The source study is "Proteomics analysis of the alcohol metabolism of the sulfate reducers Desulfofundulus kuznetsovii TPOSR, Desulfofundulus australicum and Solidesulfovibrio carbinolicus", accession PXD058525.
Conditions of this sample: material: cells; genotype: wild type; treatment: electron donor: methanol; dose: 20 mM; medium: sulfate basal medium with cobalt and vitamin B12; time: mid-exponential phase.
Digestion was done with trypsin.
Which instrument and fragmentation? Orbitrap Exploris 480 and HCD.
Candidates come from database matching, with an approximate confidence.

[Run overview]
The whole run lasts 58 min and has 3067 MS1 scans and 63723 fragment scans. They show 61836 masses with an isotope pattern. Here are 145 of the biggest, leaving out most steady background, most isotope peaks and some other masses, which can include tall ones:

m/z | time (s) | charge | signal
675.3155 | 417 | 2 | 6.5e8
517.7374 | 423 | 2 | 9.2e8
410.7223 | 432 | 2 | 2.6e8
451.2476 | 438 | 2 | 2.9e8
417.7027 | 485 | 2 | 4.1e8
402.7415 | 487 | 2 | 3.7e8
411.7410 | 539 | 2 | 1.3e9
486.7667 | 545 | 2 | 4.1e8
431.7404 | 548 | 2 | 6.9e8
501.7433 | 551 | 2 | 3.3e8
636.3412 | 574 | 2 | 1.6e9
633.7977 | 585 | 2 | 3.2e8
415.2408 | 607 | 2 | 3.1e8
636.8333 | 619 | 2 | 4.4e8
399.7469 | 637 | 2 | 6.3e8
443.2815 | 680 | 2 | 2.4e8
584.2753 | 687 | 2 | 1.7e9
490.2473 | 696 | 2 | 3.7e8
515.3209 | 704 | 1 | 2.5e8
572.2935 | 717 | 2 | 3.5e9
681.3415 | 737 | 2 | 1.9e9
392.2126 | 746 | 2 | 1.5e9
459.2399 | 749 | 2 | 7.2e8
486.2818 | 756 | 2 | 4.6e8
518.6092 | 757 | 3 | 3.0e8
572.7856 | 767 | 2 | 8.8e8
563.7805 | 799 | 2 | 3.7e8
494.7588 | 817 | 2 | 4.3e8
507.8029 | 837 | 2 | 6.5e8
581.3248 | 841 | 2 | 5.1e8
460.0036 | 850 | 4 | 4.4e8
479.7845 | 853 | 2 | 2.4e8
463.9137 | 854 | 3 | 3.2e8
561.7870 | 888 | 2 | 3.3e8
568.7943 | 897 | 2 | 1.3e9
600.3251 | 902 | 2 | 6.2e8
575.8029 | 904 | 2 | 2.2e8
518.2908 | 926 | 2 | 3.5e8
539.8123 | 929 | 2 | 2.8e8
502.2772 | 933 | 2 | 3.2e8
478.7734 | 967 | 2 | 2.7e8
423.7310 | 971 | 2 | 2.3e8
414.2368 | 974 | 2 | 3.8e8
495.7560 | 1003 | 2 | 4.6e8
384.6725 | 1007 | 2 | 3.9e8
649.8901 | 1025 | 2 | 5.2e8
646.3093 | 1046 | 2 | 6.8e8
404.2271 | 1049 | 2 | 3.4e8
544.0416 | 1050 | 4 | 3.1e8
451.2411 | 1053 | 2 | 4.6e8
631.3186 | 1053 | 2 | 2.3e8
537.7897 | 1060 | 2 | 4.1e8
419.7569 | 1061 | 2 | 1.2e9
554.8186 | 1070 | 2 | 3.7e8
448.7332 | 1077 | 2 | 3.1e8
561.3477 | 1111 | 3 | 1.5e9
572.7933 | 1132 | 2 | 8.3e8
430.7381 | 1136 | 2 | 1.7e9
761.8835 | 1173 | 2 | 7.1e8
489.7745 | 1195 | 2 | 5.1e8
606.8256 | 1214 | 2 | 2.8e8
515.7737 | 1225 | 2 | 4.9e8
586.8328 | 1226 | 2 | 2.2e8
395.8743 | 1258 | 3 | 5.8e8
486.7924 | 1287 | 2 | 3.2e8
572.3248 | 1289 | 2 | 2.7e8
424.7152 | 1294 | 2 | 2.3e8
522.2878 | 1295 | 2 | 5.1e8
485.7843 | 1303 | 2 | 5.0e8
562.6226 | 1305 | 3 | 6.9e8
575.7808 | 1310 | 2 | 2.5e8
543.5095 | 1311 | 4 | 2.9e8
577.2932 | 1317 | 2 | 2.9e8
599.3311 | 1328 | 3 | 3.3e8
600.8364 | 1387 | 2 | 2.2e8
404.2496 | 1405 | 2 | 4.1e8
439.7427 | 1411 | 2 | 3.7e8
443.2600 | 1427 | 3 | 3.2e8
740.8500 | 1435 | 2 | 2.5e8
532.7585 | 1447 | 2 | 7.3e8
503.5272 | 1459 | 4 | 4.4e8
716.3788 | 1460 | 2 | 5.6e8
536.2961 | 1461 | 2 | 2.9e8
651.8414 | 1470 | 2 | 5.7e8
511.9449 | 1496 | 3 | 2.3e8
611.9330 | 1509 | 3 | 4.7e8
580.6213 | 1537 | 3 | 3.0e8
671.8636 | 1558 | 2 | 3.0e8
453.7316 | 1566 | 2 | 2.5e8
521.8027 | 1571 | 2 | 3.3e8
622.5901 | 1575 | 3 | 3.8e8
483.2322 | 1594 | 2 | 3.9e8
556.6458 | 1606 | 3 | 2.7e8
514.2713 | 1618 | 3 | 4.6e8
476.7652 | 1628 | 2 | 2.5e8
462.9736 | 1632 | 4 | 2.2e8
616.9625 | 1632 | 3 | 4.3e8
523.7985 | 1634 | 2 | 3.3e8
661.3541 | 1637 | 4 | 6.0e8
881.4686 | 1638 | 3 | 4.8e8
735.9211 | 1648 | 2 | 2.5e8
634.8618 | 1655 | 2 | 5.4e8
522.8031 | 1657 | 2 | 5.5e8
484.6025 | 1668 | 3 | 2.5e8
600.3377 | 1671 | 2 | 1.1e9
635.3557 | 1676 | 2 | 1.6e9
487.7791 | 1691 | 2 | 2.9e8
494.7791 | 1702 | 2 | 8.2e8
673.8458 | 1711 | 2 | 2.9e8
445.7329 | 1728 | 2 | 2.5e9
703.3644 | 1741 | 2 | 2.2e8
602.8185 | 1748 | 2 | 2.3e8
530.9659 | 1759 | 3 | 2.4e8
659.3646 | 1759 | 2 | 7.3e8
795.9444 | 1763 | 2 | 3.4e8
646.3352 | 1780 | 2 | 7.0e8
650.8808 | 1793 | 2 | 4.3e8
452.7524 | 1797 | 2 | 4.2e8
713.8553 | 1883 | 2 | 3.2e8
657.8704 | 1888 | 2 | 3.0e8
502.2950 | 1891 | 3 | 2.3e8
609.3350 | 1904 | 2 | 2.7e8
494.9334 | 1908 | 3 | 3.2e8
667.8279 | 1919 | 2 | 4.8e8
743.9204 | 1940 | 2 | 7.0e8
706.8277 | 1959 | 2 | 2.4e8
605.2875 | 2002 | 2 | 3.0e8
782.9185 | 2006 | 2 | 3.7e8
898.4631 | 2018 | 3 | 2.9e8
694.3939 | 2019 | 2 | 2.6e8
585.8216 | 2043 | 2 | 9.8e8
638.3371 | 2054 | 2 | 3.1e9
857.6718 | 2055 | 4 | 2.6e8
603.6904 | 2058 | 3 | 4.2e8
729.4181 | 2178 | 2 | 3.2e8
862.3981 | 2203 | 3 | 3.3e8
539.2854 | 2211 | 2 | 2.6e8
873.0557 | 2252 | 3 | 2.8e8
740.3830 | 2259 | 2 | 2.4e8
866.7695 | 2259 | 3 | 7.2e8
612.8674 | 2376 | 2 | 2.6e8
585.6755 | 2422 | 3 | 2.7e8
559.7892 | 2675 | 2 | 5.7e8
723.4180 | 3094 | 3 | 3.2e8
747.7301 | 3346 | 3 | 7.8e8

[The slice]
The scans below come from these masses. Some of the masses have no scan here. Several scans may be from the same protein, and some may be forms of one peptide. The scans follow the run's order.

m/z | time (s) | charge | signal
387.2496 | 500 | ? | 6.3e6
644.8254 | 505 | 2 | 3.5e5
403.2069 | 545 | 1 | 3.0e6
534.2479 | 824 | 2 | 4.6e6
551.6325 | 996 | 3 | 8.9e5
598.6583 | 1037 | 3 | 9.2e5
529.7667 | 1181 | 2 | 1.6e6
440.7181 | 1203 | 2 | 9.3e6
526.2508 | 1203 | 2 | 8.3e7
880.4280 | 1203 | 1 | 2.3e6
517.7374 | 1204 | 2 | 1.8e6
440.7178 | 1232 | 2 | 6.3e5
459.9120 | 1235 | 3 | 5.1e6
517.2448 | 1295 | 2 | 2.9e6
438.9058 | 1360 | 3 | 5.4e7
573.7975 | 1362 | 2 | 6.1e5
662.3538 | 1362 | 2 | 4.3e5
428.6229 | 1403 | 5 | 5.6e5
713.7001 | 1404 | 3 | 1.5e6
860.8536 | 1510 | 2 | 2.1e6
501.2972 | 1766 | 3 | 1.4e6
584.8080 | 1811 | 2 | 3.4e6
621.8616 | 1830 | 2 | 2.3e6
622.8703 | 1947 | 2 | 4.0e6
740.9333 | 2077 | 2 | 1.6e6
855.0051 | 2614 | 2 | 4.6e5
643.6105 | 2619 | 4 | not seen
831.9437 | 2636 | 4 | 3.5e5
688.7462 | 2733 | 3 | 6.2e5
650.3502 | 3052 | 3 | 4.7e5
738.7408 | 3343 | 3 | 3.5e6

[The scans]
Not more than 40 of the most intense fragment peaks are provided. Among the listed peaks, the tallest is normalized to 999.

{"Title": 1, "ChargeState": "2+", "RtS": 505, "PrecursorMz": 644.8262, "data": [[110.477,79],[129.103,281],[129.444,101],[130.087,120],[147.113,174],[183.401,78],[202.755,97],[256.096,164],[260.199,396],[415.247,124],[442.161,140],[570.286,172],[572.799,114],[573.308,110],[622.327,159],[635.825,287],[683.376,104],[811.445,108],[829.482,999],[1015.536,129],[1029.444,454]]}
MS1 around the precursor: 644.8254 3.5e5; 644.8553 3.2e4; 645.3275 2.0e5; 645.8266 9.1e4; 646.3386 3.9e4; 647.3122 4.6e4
Ion assignments: y1+ 147.113 | y2+ 260.199 | y7+ 829.482 | y7++ 415.247 | y9+ 1015.536 | y10++ 572.799 | b10+ 1029.444 | y1-H2O+ 129.103 | y1-NH3+ 130.087 | b3-H2O+ 256.096 | b5-H2O+ 442.161 | precursor-H2O++ 635.825 | internal PQKTDL 683.376
Candidate: GSEGEPQKTDLK
Assignment confidence: 0.90

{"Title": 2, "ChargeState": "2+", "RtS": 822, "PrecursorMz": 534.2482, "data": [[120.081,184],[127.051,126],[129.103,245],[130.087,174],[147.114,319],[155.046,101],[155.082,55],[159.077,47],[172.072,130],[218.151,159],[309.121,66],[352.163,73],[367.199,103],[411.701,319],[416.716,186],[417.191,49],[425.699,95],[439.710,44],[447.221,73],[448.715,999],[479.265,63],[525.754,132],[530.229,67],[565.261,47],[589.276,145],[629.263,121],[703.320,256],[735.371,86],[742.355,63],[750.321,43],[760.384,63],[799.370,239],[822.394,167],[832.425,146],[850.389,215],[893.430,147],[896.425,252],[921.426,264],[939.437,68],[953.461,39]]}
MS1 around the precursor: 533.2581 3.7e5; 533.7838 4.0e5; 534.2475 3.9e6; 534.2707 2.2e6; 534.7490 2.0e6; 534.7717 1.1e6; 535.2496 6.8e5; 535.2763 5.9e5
Ion assignments: y1+ 147.114 | y3+ 367.199 | y5+ 629.263 | y6+ 742.355 | y7+ 799.370 | y8+ 896.425 | y8++ 448.715 | b2+ 172.072 | y1-H2O+ 129.103 | y1-NH3+ 130.087 | y5-CH4SO+ 565.261 | y7-CH4SO+ 735.371 | y8-CH4SO+ 832.425 | y8-CH4SO++ 416.716 | y8-H2O++ 439.710 | b2-NH3+ 155.046 | b4-NH3+ 309.121 | internal PG 155.082 | internal PGIM[Oxidation]D 530.229
Candidate: GNPGIM[Oxidation]DGYK
Assignment confidence: 0.99

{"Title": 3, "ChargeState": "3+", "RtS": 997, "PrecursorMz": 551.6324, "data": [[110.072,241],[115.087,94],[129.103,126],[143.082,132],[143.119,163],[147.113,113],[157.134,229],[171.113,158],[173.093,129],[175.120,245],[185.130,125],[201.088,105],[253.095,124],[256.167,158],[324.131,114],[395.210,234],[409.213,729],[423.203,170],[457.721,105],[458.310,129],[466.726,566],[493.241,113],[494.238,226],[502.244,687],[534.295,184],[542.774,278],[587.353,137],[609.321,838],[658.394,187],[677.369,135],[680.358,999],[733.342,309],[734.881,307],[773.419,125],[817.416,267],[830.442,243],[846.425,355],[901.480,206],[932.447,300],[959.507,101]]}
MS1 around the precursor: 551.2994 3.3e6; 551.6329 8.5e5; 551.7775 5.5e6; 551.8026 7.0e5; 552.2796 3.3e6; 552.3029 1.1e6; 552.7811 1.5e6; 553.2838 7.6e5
Ion assignments: y1+ 175.120 | y14++ 677.369 | y15++ 734.881 | b2+ 185.130 | b12-H2O++ 502.244 | b15-H2O++ 680.358 | a2+ 157.134 | H immonium 110.072
Candidate: ALDGAGSAHGALDLKTR
Assignment confidence: 0.60
Looks chimeric with: EAAGDAELAVR, 2+, precursor 551.28. Ions: b2+ 201.088 | y4+ 458.310 | y5+ 587.353 | y7+ 773.419 | y8+ 830.442 | y9+ 901.480

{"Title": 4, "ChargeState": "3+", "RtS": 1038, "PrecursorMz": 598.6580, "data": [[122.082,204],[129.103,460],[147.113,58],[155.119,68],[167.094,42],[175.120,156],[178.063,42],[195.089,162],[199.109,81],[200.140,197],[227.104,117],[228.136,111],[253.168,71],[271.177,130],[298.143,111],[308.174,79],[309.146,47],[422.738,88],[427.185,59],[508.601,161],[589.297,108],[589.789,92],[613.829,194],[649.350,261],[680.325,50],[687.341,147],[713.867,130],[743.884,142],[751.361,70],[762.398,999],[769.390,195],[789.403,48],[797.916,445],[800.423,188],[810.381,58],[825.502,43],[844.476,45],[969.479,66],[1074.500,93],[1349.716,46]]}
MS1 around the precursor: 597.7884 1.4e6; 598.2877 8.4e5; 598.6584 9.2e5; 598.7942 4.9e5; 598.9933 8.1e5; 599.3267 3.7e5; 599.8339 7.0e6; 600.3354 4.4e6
Ion assignments: y1+ 175.120 | y7+ 844.476 | y7++ 422.738 | y11++ 613.829 | y12++ 649.350 | y13++ 713.867 | y14++ 762.398 | y14+++ 508.601 | y15++ 797.916 | b2+ 200.140 | b3+ 271.177 | y15-NH3++ 789.403 | b3-H2O+ 253.168 | internal PE-CO 199.109 | internal PE 227.104 | internal APE 298.143
Candidate: AKAPEAPVADVVAERDR
Assignment confidence: 0.90

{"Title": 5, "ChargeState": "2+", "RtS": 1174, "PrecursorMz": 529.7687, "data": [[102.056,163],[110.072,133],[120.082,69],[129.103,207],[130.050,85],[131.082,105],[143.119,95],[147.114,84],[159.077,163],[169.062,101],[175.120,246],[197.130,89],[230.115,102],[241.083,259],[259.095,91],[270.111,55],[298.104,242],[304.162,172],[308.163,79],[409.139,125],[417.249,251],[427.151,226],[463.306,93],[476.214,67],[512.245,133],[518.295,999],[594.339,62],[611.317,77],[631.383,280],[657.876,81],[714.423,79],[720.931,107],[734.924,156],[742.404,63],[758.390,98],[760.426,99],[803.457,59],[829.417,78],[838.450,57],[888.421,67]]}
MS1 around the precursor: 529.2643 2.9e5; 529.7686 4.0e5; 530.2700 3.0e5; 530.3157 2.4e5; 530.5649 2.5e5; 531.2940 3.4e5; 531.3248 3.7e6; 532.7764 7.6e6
Ion assignments: y1+ 175.120 | y4+ 512.245 | y5+ 611.317 | y6+ 758.390 | y7+ 829.417 | b2+ 159.077 | b3+ 230.115 | a2+ 131.082 | F immonium 120.082
Candidate: TGAAFVYSSR
Assignment confidence: 0.99

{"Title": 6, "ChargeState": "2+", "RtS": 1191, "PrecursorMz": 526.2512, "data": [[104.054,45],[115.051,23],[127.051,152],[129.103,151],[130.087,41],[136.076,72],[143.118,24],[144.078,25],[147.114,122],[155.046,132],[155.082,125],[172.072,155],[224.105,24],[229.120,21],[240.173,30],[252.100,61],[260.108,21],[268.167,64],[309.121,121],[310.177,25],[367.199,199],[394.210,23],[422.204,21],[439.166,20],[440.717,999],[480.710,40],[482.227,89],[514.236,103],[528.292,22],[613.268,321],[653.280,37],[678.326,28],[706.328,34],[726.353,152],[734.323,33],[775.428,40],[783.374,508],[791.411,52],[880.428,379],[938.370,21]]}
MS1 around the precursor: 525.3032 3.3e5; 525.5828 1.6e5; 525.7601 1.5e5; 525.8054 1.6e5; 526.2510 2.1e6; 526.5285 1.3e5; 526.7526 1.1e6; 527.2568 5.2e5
Against scan 2, the neutral mass is about 15.99 Da lighter. The peaks in common include that scan's b2+, y1+ and y3+. Moved by the same mass, divided by the ion's charge: scan 2's y5+ to 613.268, y6+ to 726.353, y7+ to 783.374, y8+ to 880.428, y8++ to 440.717.
Ion assignments: y1+ 147.114 | y2+ 310.177 | y3+ 367.199 | y4+ 482.227 | y5+ 613.268 | y6+ 726.353 | y7+ 783.374 | y8+ 880.428 | y8++ 440.717 | b2+ 172.072 | y1-H2O+ 129.103 | y1-NH3+ 130.087 | b2-NH3+ 155.046 | b3-NH3+ 252.100 | b4-NH3+ 309.121 | b5-NH3+ 422.204 | a2+ 144.078 | internal PG 155.082 | internal PGI 268.167 | internal PGIMD 514.236 | M immonium 104.054 | Y immonium 136.076
Candidate: GNPGIMDGYK
Assignment confidence: 0.99

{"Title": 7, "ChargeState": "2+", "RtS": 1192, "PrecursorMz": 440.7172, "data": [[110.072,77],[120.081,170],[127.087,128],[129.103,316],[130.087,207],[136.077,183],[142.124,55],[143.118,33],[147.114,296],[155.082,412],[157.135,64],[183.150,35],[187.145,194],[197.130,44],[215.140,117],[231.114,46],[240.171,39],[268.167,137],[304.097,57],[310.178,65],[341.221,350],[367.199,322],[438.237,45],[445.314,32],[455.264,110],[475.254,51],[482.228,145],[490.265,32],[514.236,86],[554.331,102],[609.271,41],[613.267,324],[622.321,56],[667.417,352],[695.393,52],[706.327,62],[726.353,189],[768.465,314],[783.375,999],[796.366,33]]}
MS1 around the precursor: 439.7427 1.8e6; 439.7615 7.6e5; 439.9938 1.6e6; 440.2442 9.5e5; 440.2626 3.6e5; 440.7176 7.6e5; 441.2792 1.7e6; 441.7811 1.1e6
Relative to scan 6, the neutral mass is about 171.07 Da lighter. The two peak together, so the shorter may have broken off the longer in the ion source. Recurring here: that scan's y1+, y2+, y3+, y4+, y5+, y6+ and y7+.
Ion assignments: y1+ 147.114 | y2+ 310.178 | y3+ 367.199 | y4+ 482.228 | y5+ 613.267 | y6+ 726.353 | y7+ 783.375 | b2+ 155.082 | b3+ 268.167 | b5+ 514.236 | y1-H2O+ 129.103 | y1-NH3+ 130.087 | a2+ 127.087 | a3+ 240.171 | internal MDG 304.097 | Y immonium 136.077
Candidate: PGIMDGYK
Assignment confidence: 0.99

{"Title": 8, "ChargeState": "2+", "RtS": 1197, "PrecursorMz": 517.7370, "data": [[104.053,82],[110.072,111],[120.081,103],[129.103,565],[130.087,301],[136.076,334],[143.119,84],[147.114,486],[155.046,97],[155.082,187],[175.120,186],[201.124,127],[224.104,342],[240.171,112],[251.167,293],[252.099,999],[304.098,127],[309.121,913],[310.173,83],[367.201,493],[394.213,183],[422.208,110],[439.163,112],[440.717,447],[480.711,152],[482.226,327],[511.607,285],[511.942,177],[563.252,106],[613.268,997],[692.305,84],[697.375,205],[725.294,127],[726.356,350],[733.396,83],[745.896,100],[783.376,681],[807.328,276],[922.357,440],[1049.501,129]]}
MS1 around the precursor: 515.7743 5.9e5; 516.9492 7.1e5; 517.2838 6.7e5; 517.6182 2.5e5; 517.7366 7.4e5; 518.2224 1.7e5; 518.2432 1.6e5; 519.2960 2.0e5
Compared with scan 6, this peptide measures about 17.03 Da lighter. Recurring here: scan 6's y1+, y2+, y3+, y4+, y5+, y6+, y7+ and y8++. Shifted by that mass: that scan's b2+ to 155.046.
Ion assignments: y1+ 147.114 | y2+ 310.173 | y3+ 367.201 | y4+ 482.226 | y5+ 613.268 | y6+ 726.356 | y7+ 783.376 | y8++ 440.717 | b2+ 155.046 | b3+ 252.099 | b4+ 309.121 | b5+ 422.208 | b8+ 725.294 | y1-H2O+ 129.103 | y1-NH3+ 130.087 | y9-NH3++ 480.711 | a3+ 224.104 | a5+ 394.213 | internal PG 155.082 | internal MDG 304.098 | M immonium 104.053 | Y immonium 136.076
Candidate: GN[Ammonia-loss]PGIMDGYK
Assignment confidence: 0.75

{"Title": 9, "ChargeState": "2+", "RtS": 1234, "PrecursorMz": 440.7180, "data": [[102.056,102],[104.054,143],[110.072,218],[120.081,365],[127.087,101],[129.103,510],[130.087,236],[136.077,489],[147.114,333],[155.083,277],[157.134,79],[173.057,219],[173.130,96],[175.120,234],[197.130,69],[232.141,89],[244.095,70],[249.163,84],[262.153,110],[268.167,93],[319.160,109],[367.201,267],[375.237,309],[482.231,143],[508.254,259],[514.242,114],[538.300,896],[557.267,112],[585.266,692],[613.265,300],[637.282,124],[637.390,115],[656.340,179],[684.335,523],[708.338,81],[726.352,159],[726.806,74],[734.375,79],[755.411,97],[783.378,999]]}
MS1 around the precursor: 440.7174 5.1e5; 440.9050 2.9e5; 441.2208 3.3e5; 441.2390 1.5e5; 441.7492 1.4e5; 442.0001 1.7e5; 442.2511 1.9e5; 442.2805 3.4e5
Same precursor as scan 7. The peaks in common include scan 7's b3+, b5+, y1+, y3+, y4+, y5+, y6+ and y7+.
Ion assignments: y1+ 147.114 | y3+ 367.201 | y4+ 482.231 | y5+ 613.265 | y6+ 726.352 | y7+ 783.378 | b2+ 155.083 | b3+ 268.167 | b5+ 514.242 | y1-H2O+ 129.103 | y1-NH3+ 130.087 | y6-H2O+ 708.338 | a2+ 127.087 | M immonium 104.054 | Y immonium 136.077
Candidate: PGIMDGYK
Assignment confidence: 0.99

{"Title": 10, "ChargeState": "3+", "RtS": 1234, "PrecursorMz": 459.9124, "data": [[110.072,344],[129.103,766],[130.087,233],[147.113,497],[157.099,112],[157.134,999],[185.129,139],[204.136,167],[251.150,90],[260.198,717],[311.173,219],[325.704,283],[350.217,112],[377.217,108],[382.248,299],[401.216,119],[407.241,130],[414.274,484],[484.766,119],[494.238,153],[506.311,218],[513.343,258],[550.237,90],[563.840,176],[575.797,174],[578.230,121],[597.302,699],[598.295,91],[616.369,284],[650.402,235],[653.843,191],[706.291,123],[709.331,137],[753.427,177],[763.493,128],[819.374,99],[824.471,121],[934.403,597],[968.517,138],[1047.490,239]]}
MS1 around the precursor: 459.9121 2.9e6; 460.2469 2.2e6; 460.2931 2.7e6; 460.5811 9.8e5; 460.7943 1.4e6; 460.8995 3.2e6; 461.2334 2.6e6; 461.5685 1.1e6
Ion assignments: y1+ 147.113 | y2+ 260.198 | y6+ 616.369 | y7+ 753.427 | y7++ 377.217 | y8+ 824.471 | y10+ 968.517 | y10++ 484.766 | y13++ 597.302 | y14++ 653.843 | b2+ 185.129 | b10+ 819.374 | y1-H2O+ 129.103 | y1-NH3+ 130.087 | a2+ 157.134 | H immonium 110.072
Candidate: ALD[Dehydrated]GAGSAHGALDLK
Assignment confidence: 0.85

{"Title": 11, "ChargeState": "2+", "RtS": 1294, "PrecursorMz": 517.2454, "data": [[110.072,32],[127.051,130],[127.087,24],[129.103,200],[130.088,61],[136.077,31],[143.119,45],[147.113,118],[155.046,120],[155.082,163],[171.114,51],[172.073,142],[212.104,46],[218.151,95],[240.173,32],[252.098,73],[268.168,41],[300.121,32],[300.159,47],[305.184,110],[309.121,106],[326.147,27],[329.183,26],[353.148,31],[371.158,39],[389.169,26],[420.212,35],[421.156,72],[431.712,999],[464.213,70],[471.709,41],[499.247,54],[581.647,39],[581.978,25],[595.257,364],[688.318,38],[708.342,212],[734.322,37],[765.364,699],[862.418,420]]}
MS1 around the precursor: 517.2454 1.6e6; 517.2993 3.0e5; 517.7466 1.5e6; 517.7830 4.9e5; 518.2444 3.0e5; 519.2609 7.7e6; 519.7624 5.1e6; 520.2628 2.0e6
Compared with scan 6, this peptide measures about 18.01 Da lighter. The peaks in common include that scan's b2+ and y1+. Moved by the same mass: that scan's y4+ to 464.213, y5+ to 595.257, y6+ to 708.342, y7+ to 765.364, y8+ to 862.418.
Ion assignments: y1+ 147.113 | y4+ 464.213 | y5+ 595.257 | y6+ 708.342 | y7+ 765.364 | y8+ 862.418 | y8++ 431.712 | b2+ 172.073 | b4+ 326.147 | y1-H2O+ 129.103 | y1-NH3+ 130.088 | b2-NH3+ 155.046 | b3-NH3+ 252.098 | b4-NH3+ 309.121 | internal PG-CO 127.087 | internal GI-CO 143.119 | internal PG 155.082 | internal GI 171.114 | internal NP 212.104 | internal PGI 268.168 | Y immonium 136.077
Candidate: GNPGIMD[Dehydrated]GYK
Assignment confidence: 0.85

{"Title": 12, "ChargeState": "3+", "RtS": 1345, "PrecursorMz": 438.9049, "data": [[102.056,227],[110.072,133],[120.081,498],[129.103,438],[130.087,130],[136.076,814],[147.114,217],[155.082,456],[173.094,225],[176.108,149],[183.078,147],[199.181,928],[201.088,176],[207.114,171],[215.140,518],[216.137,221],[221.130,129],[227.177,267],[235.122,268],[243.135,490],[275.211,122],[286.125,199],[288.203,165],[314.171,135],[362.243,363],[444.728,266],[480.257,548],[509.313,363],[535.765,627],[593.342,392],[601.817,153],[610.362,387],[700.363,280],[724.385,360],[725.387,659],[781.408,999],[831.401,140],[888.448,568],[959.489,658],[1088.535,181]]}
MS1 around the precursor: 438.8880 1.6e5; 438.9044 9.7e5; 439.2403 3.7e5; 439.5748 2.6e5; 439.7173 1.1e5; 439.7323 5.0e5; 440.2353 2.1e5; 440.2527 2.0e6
Ion assignments: y1+ 147.114 | y2+ 275.211 | y3+ 362.243 | y4+ 509.313 | y5+ 610.362 | y6+ 725.387 | y7+ 888.448 | y7++ 444.728 | y8+ 959.489 | y9+ 1088.535 | b2+ 227.177 | y1-H2O+ 129.103 | y1-NH3+ 130.087 | y9-H2O++ 535.765 | a2+ 199.181 | internal EA-CO 173.094 | internal EA-H2O 183.078 | internal EA 201.088 | internal LE-CO 215.140 | internal SK 216.137 | internal LE 243.135 | internal LEA 314.171 | E immonium 102.056 | F immonium 120.081 | Y immonium 136.076
Candidate: ILEAYDTFSKK
Assignment confidence: 0.99

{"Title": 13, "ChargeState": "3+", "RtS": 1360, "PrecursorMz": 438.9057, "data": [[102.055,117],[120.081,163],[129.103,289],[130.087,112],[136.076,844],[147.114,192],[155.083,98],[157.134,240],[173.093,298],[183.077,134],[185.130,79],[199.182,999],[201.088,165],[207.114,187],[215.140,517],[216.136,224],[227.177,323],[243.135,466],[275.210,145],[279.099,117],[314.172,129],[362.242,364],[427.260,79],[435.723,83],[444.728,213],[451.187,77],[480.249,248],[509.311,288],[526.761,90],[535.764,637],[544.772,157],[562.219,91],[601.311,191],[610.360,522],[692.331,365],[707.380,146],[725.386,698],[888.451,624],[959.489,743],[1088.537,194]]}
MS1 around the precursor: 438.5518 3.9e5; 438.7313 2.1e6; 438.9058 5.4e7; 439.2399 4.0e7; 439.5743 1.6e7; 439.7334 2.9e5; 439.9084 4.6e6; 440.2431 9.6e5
The same precursor as scan 12 and at about the same time. The peaks in common include that scan's y3+, y4+, y5+, y6+, y7+, y7++, y8+ and y9+.
Ion assignments: y1+ 147.114 | y2+ 275.210 | y3+ 362.242 | y4+ 509.311 | y5+ 610.360 | y6+ 725.386 | y7+ 888.451 | y7++ 444.728 | y8+ 959.489 | y8++ 480.249 | y9+ 1088.537 | y9++ 544.772 | y10++ 601.311 | b2+ 227.177 | b4+ 427.260 | y1-H2O+ 129.103 | y1-NH3+ 130.087 | y6-H2O+ 707.380 | y7-H2O++ 435.723 | y9-H2O++ 535.764 | a2+ 199.182 | internal EA-CO 173.093 | internal EA-H2O 183.077 | internal EA 201.088 | internal LE-CO 215.140 | internal SK 216.136 | internal LE 243.135 | internal YD 279.099 | internal LEA 314.172 | internal AYDT 451.187 | E immonium 102.055 | F immonium 120.081 | Y immonium 136.076
Candidate: ILEAYDTFSKK
Assignment confidence: 0.99

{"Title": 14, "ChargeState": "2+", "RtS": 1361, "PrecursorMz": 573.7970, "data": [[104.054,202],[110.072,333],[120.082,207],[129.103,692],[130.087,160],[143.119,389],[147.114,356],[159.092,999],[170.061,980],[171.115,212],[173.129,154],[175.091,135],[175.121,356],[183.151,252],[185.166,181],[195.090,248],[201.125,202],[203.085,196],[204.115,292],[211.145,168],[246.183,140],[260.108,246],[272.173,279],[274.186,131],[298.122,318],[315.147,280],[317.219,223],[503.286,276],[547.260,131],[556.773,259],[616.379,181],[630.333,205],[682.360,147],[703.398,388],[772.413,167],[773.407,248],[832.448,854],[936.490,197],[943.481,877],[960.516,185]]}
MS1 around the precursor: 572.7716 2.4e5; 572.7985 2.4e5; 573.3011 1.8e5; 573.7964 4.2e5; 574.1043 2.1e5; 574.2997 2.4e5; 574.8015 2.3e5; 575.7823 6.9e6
Ion assignments: y1+ 147.114 | y2+ 246.183 | y3+ 317.219 | y5+ 503.286 | y6+ 616.379 | y7+ 703.398 | y8+ 832.448 | y9+ 960.516 | b2+ 315.147 | y1-H2O+ 129.103 | y1-NH3+ 130.087 | y9-NH3+ 943.481 | b2-NH3+ 298.122 | internal LG-CO 143.119 | internal LG 171.115 | internal SL-CO 173.129 | internal SL 201.125 | W immonium 159.092
Candidate: WQESLGEAVK
Assignment confidence: 0.99

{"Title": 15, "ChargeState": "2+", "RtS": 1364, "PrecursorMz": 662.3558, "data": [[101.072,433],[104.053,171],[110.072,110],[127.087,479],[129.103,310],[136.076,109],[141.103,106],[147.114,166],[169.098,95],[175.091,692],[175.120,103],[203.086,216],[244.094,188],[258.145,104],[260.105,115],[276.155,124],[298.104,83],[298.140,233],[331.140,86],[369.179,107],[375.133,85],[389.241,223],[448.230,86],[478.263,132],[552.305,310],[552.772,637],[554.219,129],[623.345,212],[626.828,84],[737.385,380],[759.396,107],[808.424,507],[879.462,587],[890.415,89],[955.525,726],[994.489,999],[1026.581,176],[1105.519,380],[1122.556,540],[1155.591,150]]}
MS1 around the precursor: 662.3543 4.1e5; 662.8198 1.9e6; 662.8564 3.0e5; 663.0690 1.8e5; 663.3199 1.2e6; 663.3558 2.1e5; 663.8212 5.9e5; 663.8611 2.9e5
Ion assignments: y1+ 175.120 | y7+ 759.396 | y9+ 955.525 | y9++ 478.263 | y11+ 1155.591 | y12++ 626.828 | b2+ 169.098 | b3+ 298.140 | b4+ 369.179 | a2+ 141.103
Candidate: APEAPVADVVAER
Assignment confidence: 0.99
Looks chimeric with: AMQDAANAYLEK, 2+, precursor 662.82. Ions: y1+ 147.114 | b2+ 203.086 | y2+ 276.155 | y3+ 389.241 | y4+ 552.305 | y5+ 623.345 | y6+ 737.385 | y7+ 808.424 | y8+ 879.462 | y9+ 994.489

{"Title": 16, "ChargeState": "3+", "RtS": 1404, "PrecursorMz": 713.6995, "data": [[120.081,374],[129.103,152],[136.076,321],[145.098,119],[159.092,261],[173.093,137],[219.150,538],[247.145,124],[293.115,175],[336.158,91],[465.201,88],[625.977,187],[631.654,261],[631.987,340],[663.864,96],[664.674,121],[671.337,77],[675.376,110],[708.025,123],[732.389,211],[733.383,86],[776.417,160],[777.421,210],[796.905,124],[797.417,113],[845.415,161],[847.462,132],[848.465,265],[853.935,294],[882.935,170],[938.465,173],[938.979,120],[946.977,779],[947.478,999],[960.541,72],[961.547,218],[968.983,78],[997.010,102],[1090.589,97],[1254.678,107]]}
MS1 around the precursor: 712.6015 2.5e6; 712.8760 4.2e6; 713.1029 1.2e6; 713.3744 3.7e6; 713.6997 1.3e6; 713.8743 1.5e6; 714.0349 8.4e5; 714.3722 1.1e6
Ion assignments: y12++ 663.864 | y13++ 732.389 | y14++ 796.905 | y15++ 853.935 | y16++ 946.977 | y16+++ 631.654 | y17+++ 664.674 | b2+ 247.145 | y1-H2O+ 129.103 | y16-NH3++ 938.465 | b14-H2O++ 845.415 | a2+ 219.150 | precursor-NH3+++ 708.025 | F immonium 120.081 | W immonium 159.092 | y16+++ iso1 631.987 | y16++ iso1 947.478
Candidate: FVWNEHRPELAGDRIDGK
Assignment confidence: 0.90
Looks chimeric with: TAYELATGETLQK, 2+, precursor 712.88. Ions: b2+ 173.093 | b3+ 336.158 | b4+ 465.201 | y7+ 776.417 | y9+ 960.541

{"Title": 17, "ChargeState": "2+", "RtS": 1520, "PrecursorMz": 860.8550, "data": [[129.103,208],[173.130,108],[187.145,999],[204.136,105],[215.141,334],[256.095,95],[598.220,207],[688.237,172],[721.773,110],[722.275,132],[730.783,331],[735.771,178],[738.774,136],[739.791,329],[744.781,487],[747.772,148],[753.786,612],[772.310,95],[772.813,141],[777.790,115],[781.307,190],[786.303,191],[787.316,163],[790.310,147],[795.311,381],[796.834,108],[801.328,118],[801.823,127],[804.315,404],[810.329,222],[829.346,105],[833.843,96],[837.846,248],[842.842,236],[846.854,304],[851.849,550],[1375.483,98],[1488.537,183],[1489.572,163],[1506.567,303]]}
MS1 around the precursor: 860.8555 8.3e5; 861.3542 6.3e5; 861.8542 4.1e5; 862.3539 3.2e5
Ion assignments: none
Candidate: unassigned

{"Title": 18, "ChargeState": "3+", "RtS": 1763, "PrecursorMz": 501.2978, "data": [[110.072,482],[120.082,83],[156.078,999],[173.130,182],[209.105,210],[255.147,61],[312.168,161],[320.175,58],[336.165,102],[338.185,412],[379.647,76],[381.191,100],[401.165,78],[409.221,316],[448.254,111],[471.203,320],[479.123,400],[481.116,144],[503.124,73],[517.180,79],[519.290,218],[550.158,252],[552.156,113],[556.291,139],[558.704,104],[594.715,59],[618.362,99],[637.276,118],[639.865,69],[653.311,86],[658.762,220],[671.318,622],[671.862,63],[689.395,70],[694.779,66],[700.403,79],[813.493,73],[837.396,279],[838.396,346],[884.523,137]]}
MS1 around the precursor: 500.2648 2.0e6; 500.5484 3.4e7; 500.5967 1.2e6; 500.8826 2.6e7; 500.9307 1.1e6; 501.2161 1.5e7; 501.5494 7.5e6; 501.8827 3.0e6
Ion assignments: y4+ 448.254 | y5+ 519.290 | y6+ 618.362 | y7+ 689.395 | b6+ 700.403 | b7+ 813.493 | b8+ 884.523
Candidate: TRELISLAVAATTR
Assignment confidence: 0.90

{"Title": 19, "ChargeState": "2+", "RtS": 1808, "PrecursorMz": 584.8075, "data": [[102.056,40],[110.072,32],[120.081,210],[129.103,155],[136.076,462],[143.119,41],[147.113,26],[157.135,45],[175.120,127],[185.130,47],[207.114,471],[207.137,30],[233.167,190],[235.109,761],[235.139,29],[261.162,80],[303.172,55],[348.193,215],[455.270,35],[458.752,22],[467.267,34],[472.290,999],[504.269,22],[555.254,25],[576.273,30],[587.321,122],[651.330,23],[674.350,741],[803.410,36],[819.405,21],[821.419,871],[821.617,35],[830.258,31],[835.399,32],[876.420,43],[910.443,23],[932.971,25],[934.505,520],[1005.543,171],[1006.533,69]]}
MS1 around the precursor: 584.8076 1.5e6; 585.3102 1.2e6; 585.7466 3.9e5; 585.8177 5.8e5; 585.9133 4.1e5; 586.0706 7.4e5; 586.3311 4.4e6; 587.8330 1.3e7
Ion assignments: y1+ 175.120 | y4+ 472.290 | y5+ 587.321 | y6+ 674.350 | y7+ 821.419 | y8+ 934.505 | y9+ 1005.543 | b2+ 235.109 | b3+ 348.193 | y7-H2O+ 803.410 | y8-H2O++ 458.752 | a2+ 207.114 | internal AL-CO 157.135 | internal AL 185.130 | internal LF-CO 233.167 | internal LF 261.162 | F immonium 120.081 | Y immonium 136.076
Candidate: YALFSDPVTR
Assignment confidence: 0.99

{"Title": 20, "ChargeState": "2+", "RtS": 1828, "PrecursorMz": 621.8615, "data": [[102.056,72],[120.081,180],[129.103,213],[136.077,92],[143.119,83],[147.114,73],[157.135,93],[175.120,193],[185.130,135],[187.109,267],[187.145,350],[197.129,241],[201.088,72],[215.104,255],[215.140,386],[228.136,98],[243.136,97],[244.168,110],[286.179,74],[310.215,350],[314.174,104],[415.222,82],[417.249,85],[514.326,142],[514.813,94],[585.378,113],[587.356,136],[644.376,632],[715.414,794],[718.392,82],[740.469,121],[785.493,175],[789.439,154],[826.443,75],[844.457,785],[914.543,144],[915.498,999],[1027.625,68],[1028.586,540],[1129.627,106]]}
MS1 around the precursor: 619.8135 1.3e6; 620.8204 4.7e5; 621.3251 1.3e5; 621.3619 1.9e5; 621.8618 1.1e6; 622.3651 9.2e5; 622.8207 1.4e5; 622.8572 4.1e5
Ion assignments: y1+ 175.120 | y3+ 417.249 | y5+ 587.356 | y6+ 644.376 | y7+ 715.414 | y8+ 844.457 | y9+ 915.498 | y10+ 1028.586 | y11+ 1129.627 | b2+ 215.140 | y8-H2O+ 826.443 | b2-H2O+ 197.129 | b3-H2O+ 310.215 | a2+ 187.145 | internal LA-CO 157.135 | internal LA 185.130 | internal AE 201.088 | internal GGI 228.136 | internal IE 243.136 | internal TLA 286.179 | internal LAE 314.174 | internal TLAE 415.222 | E immonium 102.056
Candidate: LTLAEAGGIIER
Assignment confidence: 0.99

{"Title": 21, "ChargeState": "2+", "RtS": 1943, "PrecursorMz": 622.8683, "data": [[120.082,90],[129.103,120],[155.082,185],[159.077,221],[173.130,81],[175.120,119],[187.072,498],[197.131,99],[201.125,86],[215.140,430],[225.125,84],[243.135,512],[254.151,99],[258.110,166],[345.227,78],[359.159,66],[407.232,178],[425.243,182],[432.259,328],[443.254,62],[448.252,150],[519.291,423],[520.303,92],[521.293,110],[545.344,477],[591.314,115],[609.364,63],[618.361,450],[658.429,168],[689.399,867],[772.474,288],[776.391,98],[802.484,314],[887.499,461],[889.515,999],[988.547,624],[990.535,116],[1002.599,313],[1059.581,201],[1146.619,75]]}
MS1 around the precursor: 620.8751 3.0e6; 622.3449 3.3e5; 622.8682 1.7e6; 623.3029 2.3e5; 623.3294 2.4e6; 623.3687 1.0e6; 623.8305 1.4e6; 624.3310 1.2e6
Against scan 18, this peptide measures about 257.15 Da lighter. The peaks in common include that scan's y4+, y5+, y6+ and y7+. Shifted by that mass: scan 18's b6+ to 443.254 (b4+ here).
Ion assignments: y1+ 175.120 | y4+ 448.252 | y5+ 519.291 | y6+ 618.361 | y7+ 689.399 | y8+ 802.484 | y9+ 889.515 | y10+ 1002.599 | b2+ 243.135 | b4+ 443.254 | b2-H2O+ 225.125 | b4-H2O+ 425.243 | b6-H2O+ 609.364 | a2+ 215.140 | internal IS-CO 173.130 | internal IS 201.125
Candidate: ELISLAVAATTR
Assignment confidence: 0.99
Looks chimeric with: DAATDNLLSGLR, 2+, precursor 623.33. Ions: b2+ 187.072 | b3+ 258.110 | y3+ 345.227 | b4+ 359.159 | y4+ 432.259 | y5+ 545.344 | y6+ 658.429 | y7+ 772.474 | y8+ 887.499 | y9+ 988.547 | y10+ 1059.581

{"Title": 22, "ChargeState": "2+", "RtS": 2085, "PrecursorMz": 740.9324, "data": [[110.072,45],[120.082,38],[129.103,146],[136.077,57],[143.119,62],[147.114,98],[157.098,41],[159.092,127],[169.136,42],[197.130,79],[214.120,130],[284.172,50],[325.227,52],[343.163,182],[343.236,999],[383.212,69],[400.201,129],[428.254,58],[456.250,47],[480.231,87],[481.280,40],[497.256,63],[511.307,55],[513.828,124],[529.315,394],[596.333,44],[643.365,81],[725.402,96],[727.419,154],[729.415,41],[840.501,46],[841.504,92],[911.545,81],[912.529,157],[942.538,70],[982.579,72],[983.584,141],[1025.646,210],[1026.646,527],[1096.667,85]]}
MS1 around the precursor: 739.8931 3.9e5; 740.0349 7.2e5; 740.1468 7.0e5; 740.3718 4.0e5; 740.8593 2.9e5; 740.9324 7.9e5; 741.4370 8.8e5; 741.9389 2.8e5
Ion assignments: y7+ 727.419 | y8+ 840.501 | y9+ 911.545 | y10+ 982.579 | b2+ 157.098 | b6-H2O+ 481.280 | a2+ 129.103
Candidate: GVAGTLAALPLAEAAR
Assignment confidence: 0.85

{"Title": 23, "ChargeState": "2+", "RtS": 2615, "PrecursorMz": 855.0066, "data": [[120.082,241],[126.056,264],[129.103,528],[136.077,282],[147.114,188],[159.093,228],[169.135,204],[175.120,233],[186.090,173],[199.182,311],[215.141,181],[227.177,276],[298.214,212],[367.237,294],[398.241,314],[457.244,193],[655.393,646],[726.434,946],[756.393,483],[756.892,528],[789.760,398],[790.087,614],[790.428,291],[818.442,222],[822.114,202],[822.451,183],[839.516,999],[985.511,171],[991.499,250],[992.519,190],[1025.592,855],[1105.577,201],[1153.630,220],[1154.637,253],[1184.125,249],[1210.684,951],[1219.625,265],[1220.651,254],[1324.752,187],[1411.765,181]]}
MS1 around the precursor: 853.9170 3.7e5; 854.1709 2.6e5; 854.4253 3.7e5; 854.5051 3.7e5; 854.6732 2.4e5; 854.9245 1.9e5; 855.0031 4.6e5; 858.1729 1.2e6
Ion assignments: y1+ 175.120 | y7+ 655.393 | y8+ 726.434 | y9+ 839.516 | y10+ 1025.592 | y12+ 1210.684 | b2+ 227.177 | b3+ 298.214 | b4-H2O+ 367.237 | a2+ 199.182 | internal GQ 186.090 | W immonium 159.093
Candidate: LLASLGQWIAPAAAAVR with an M+1 precursor
Assignment confidence: 0.98

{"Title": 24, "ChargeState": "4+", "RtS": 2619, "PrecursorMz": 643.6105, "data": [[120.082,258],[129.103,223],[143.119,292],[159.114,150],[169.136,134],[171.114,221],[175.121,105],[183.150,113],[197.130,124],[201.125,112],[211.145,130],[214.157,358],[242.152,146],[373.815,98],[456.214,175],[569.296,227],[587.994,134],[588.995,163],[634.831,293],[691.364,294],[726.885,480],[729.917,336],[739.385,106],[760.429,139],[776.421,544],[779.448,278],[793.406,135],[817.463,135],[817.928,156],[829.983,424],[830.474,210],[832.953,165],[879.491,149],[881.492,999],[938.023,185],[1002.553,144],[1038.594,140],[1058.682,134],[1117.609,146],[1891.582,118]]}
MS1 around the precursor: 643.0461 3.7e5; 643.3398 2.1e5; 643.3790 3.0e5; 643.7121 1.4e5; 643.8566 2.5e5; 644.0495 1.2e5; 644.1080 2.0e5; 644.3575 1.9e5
Ion assignments: y1+ 175.121 | y11++ 634.831 | y12++ 691.364 | y13++ 726.885 | y14++ 776.421 | y15++ 832.953 | y16++ 881.492 | y16+++ 587.994 | y17++ 938.023 | y18++ 1002.553 | b2+ 242.152 | b8-NH3+ 793.406 | a2+ 214.157 | internal VA-CO 143.119 | internal VA 171.114 | internal LP-CO 183.150 | internal LP 211.145 | internal PGTAE 456.214 | internal PGTAEL 569.296
Candidate: QLPGTAELPIVALTAHALAEDRER
Assignment confidence: 0.90

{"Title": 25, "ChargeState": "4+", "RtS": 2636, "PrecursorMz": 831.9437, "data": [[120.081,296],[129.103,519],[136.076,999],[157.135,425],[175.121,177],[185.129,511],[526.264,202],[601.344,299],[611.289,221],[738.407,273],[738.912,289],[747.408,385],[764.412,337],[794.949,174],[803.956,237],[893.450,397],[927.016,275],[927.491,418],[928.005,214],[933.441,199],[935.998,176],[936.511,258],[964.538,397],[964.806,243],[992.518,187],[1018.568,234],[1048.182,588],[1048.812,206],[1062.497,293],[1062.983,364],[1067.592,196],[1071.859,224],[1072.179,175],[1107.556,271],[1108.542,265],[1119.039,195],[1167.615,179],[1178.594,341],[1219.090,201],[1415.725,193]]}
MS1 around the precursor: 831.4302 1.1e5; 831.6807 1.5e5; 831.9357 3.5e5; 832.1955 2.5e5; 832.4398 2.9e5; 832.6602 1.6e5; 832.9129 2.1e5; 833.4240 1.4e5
Ion assignments: y1+ 175.121 | y5+ 601.344 | y6+ 764.412 | y7+ 893.450 | y8+ 992.518 | y9+ 1107.556 | y10+ 1178.594 | y25++ 1415.725 | b15++ 747.408 | b16++ 803.956 | b18++ 935.998 | b15-H2O++ 738.407 | b15-NH3++ 738.912 | b16-H2O++ 794.949 | b18-H2O++ 927.016 | b18-NH3++ 927.491 | a2+ 129.103 | internal LA-CO 157.135 | internal LA 185.129 | Y immonium 136.076
Candidate: GVKPIRPTTGGNDLSIYTYLADVEYQVQAR
Assignment confidence: 0.90

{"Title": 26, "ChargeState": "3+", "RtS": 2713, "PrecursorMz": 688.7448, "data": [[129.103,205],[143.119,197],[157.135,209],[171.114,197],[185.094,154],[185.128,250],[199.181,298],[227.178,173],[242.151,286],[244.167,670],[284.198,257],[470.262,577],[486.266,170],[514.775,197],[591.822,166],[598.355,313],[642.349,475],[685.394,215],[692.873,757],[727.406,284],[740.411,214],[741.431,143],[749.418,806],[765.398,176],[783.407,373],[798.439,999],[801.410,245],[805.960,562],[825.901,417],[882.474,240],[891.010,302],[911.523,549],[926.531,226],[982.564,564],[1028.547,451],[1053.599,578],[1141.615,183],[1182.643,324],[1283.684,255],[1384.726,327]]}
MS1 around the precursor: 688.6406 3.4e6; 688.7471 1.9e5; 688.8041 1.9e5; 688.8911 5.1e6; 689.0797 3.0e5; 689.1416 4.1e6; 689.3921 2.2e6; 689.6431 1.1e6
Ion assignments: y7+ 685.394 | y15++ 741.431 | b5+ 470.262 | y1-H2O+ 129.103 | a2+ 171.114 | a3+ 284.198
Candidate: TPLSAIIGLSNLAKPLAADAK
Assignment confidence: 0.60
Looks chimeric with: IALQNSSSVAGLLLTTEAAIAEKPEPK, 4+, precursor 688.64. Ions: b2+ 185.128 | y2+ 244.167 | y5+ 598.355 | y7+ 798.439 | b8+ 801.410 | y8+ 911.523 | y10+ 1053.599 | b12+ 1141.615 | y11+ 1182.643 | y12+ 1283.684 | y13+ 1384.726

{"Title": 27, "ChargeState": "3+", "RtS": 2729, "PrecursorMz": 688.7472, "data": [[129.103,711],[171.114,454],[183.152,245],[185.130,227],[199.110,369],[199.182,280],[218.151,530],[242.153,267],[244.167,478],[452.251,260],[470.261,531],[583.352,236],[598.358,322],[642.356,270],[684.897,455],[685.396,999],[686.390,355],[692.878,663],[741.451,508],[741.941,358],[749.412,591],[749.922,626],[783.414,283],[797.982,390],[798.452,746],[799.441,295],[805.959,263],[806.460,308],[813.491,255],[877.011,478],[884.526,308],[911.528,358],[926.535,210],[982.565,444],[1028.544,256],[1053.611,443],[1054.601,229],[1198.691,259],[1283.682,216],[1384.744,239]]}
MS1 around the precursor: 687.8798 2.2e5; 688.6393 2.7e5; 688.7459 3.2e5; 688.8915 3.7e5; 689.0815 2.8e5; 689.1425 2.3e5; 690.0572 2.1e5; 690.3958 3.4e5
Ion assignments: y2+ 218.151 | y7+ 685.396 | y8+ 813.491 | y9+ 884.526 | y12+ 1198.691 | y14++ 684.897 | y15++ 741.451 | y16++ 797.982 | y18++ 877.011 | b2+ 199.110 | b5+ 470.261 | b6+ 583.352 | y1-H2O+ 129.103 | b5-H2O+ 452.251 | a2+ 171.114
Candidate: TPLSAIIGLSNLAKPLAADAK
Assignment confidence: 0.99
Looks chimeric with: IALQNSSSVAGLLLTTEAAIAEKPEPK, 4+, precursor 688.64. Ions: b2+ 185.130 | y2+ 244.167 | y5+ 598.358 | y8+ 911.528 | y9+ 982.565 | b11+ 1028.544 | y13+ 1384.744

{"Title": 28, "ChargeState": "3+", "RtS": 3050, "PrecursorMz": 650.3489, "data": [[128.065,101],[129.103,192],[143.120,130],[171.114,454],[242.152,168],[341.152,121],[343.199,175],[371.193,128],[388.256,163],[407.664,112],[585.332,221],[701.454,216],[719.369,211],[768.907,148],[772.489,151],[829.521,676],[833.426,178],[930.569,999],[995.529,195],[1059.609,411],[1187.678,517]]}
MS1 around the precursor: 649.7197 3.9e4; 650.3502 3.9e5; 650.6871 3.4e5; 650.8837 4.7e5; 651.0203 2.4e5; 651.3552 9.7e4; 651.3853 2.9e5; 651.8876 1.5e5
Ion assignments: y8+ 995.529 | y12++ 719.369 | y13++ 768.907 | y14++ 833.426 | b2+ 171.114 | y1-H2O+ 129.103 | a2+ 143.120
Candidate: GLLEVVDDITDFSRLEK
Assignment confidence: 0.90
Looks chimeric with: IGAETGASILLGAK, 2+, precursor 650.88. Ions: b3+ 242.152 | y4+ 388.256 | y9+ 829.521 | y10+ 930.569 | y11+ 1059.609 | y13+ 1187.678

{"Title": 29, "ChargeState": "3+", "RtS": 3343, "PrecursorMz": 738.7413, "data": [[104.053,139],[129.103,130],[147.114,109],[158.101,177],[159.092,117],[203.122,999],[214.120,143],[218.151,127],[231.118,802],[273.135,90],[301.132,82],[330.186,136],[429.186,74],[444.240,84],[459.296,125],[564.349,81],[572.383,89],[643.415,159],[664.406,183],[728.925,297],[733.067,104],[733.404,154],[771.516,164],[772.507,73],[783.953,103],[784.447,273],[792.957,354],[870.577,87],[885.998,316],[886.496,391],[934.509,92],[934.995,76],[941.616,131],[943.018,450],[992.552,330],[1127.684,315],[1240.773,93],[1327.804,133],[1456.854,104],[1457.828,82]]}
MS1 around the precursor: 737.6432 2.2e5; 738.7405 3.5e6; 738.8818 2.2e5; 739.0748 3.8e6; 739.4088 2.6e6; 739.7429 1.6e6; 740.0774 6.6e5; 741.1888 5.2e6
Ion assignments: y1+ 147.114 | y2+ 218.151 | y5+ 459.296 | y6+ 572.383 | y7+ 643.415 | y8+ 771.516 | y9+ 870.577 | y10+ 941.616 | y12+ 1127.684 | y12++ 564.349 | y13+ 1240.773 | y14+ 1327.804 | y14++ 664.406 | y15+ 1456.854 | y15++ 728.925 | y16++ 792.957 | y17++ 885.998 | y18++ 943.018 | y19++ 992.552 | b2+ 231.118 | b3+ 330.186 | y1-H2O+ 129.103 | y16-H2O++ 783.953 | y16-NH3++ 784.447 | y18-NH3++ 934.509 | a2+ 203.122 | precursor-NH3+++ 733.067 | internal VN 214.120 | internal NW-CO 273.135 | internal NW 301.132 | M immonium 104.053 | W immonium 159.092 | precursor-NH3+++ iso1 733.404 | y17++ iso1 886.496
Candidate: MVVNWQESLGEAVKALGALAK
Assignment confidence: 0.99

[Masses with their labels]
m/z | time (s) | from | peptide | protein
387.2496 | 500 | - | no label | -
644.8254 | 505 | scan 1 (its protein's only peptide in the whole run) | GSEGEPQKTDLK | DUF4198 domain-containing protein (A0A4P6HKP7) (rests on one peptide)
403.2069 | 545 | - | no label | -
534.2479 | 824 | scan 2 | GNPGIM[Oxidation]DGYK | Carboxymuconolactone decarboxylase family protein (A0A4P6HQ56)
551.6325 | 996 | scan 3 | ALDGAGSAHGALDLKTR (uncertain) | Carboxymuconolactone decarboxylase family protein (A0A4P6HQ56), if the peptide is right
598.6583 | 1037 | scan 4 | AKAPEAPVADVVAERDR | histidine kinase (A0A4P6HHP8)
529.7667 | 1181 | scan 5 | TGAAFVYSSR | Carboxymuconolactone decarboxylase family protein (A0A4P6HQ56)
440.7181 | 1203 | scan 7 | PGIMDGYK | Carboxymuconolactone decarboxylase family protein (A0A4P6HQ56)
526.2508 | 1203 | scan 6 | GNPGIMDGYK | Carboxymuconolactone decarboxylase family protein (A0A4P6HQ56)
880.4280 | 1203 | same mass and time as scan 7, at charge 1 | PGIMDGYK | Carboxymuconolactone decarboxylase family protein (A0A4P6HQ56)
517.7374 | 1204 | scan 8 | GN[Ammonia-loss]PGIMDGYK (uncertain) | Carboxymuconolactone decarboxylase family protein (A0A4P6HQ56), if the peptide is right
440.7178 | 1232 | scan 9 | PGIMDGYK | Carboxymuconolactone decarboxylase family protein (A0A4P6HQ56)
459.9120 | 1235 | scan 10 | ALD[Dehydrated]GAGSAHGALDLK | Carboxymuconolactone decarboxylase family protein (A0A4P6HQ56)
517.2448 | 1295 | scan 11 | GNPGIMD[Dehydrated]GYK | Carboxymuconolactone decarboxylase family protein (A0A4P6HQ56)
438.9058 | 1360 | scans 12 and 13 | ILEAYDTFSKK | Carboxymuconolactone decarboxylase family protein (A0A4P6HQ56)
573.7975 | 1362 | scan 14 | WQESLGEAVK | Carboxymuconolactone decarboxylase family protein (A0A4P6HQ56)
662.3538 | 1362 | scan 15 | APEAPVADVVAER | histidine kinase (A0A4P6HHP8)
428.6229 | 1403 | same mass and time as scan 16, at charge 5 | FVWNEHRPELAGDRIDGK | cas5c
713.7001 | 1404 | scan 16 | FVWNEHRPELAGDRIDGK | cas5c
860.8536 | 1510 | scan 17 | no label | -
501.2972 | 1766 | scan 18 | TRELISLAVAATTR | Carboxymuconolactone decarboxylase family protein (A0A4P6HQ56)
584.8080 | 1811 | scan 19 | YALFSDPVTR | cas5c
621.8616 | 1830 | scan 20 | LTLAEAGGIIER | histidine kinase (A0A4P6HHP8)
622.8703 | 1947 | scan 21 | ELISLAVAATTR | Carboxymuconolactone decarboxylase family protein (A0A4P6HQ56)
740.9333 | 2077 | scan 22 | GVAGTLAALPLAEAAR | histidine kinase (A0A4P6HHP8)
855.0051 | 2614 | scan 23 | LLASLGQWIAPAAAAVR with an M+1 precursor | histidine kinase (A0A4P6HHP8)
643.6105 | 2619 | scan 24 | QLPGTAELPIVALTAHALAEDRER | histidine kinase (A0A4P6HHP8)
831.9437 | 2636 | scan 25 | GVKPIRPTTGGNDLSIYTYLADVEYQVQAR | cas5c
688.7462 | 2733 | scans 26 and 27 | TPLSAIIGLSNLAKPLAADAK | histidine kinase (A0A4P6HHP8)
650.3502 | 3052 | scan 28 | GLLEVVDDITDFSRLEK | histidine kinase (A0A4P6HHP8)
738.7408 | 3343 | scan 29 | MVVNWQESLGEAVKALGALAK | Carboxymuconolactone decarboxylase family protein (A0A4P6HQ56)

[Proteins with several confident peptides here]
- Scans 2, 5, 6, 7, 9, 10, 11, 12, 13, 14, 18, 21 and 29: 9 peptides of Carboxymuconolactone decarboxylase family protein (C3Y92_16975, A0A4P6HQ56, Solidesulfovibrio carbinolicus). These scans cover residues 1-60 and 94-114 of its 114 residues. Scans 3 and 8 may belong here too.
- Scans 4, 15, 20, 22, 23, 24, 27 and 28: 8 peptides of histidine kinase (C3Y92_04485, A0A4P6HHP8, Solidesulfovibrio carbinolicus). These scans cover residues 6-22, 25-36, 61-81, 95-111, 376-399, 418-434 and 516-531 of its 816 residues. Scan 26 may belong here too.
- Scans 16, 19 and 25: 3 peptides of Type I-C CRISPR-associated protein Cas5 (cas5c, A0A4P6HK77, Solidesulfovibrio carbinolicus). These scans cover residues 13-22 and 70-117 of its 263 residues.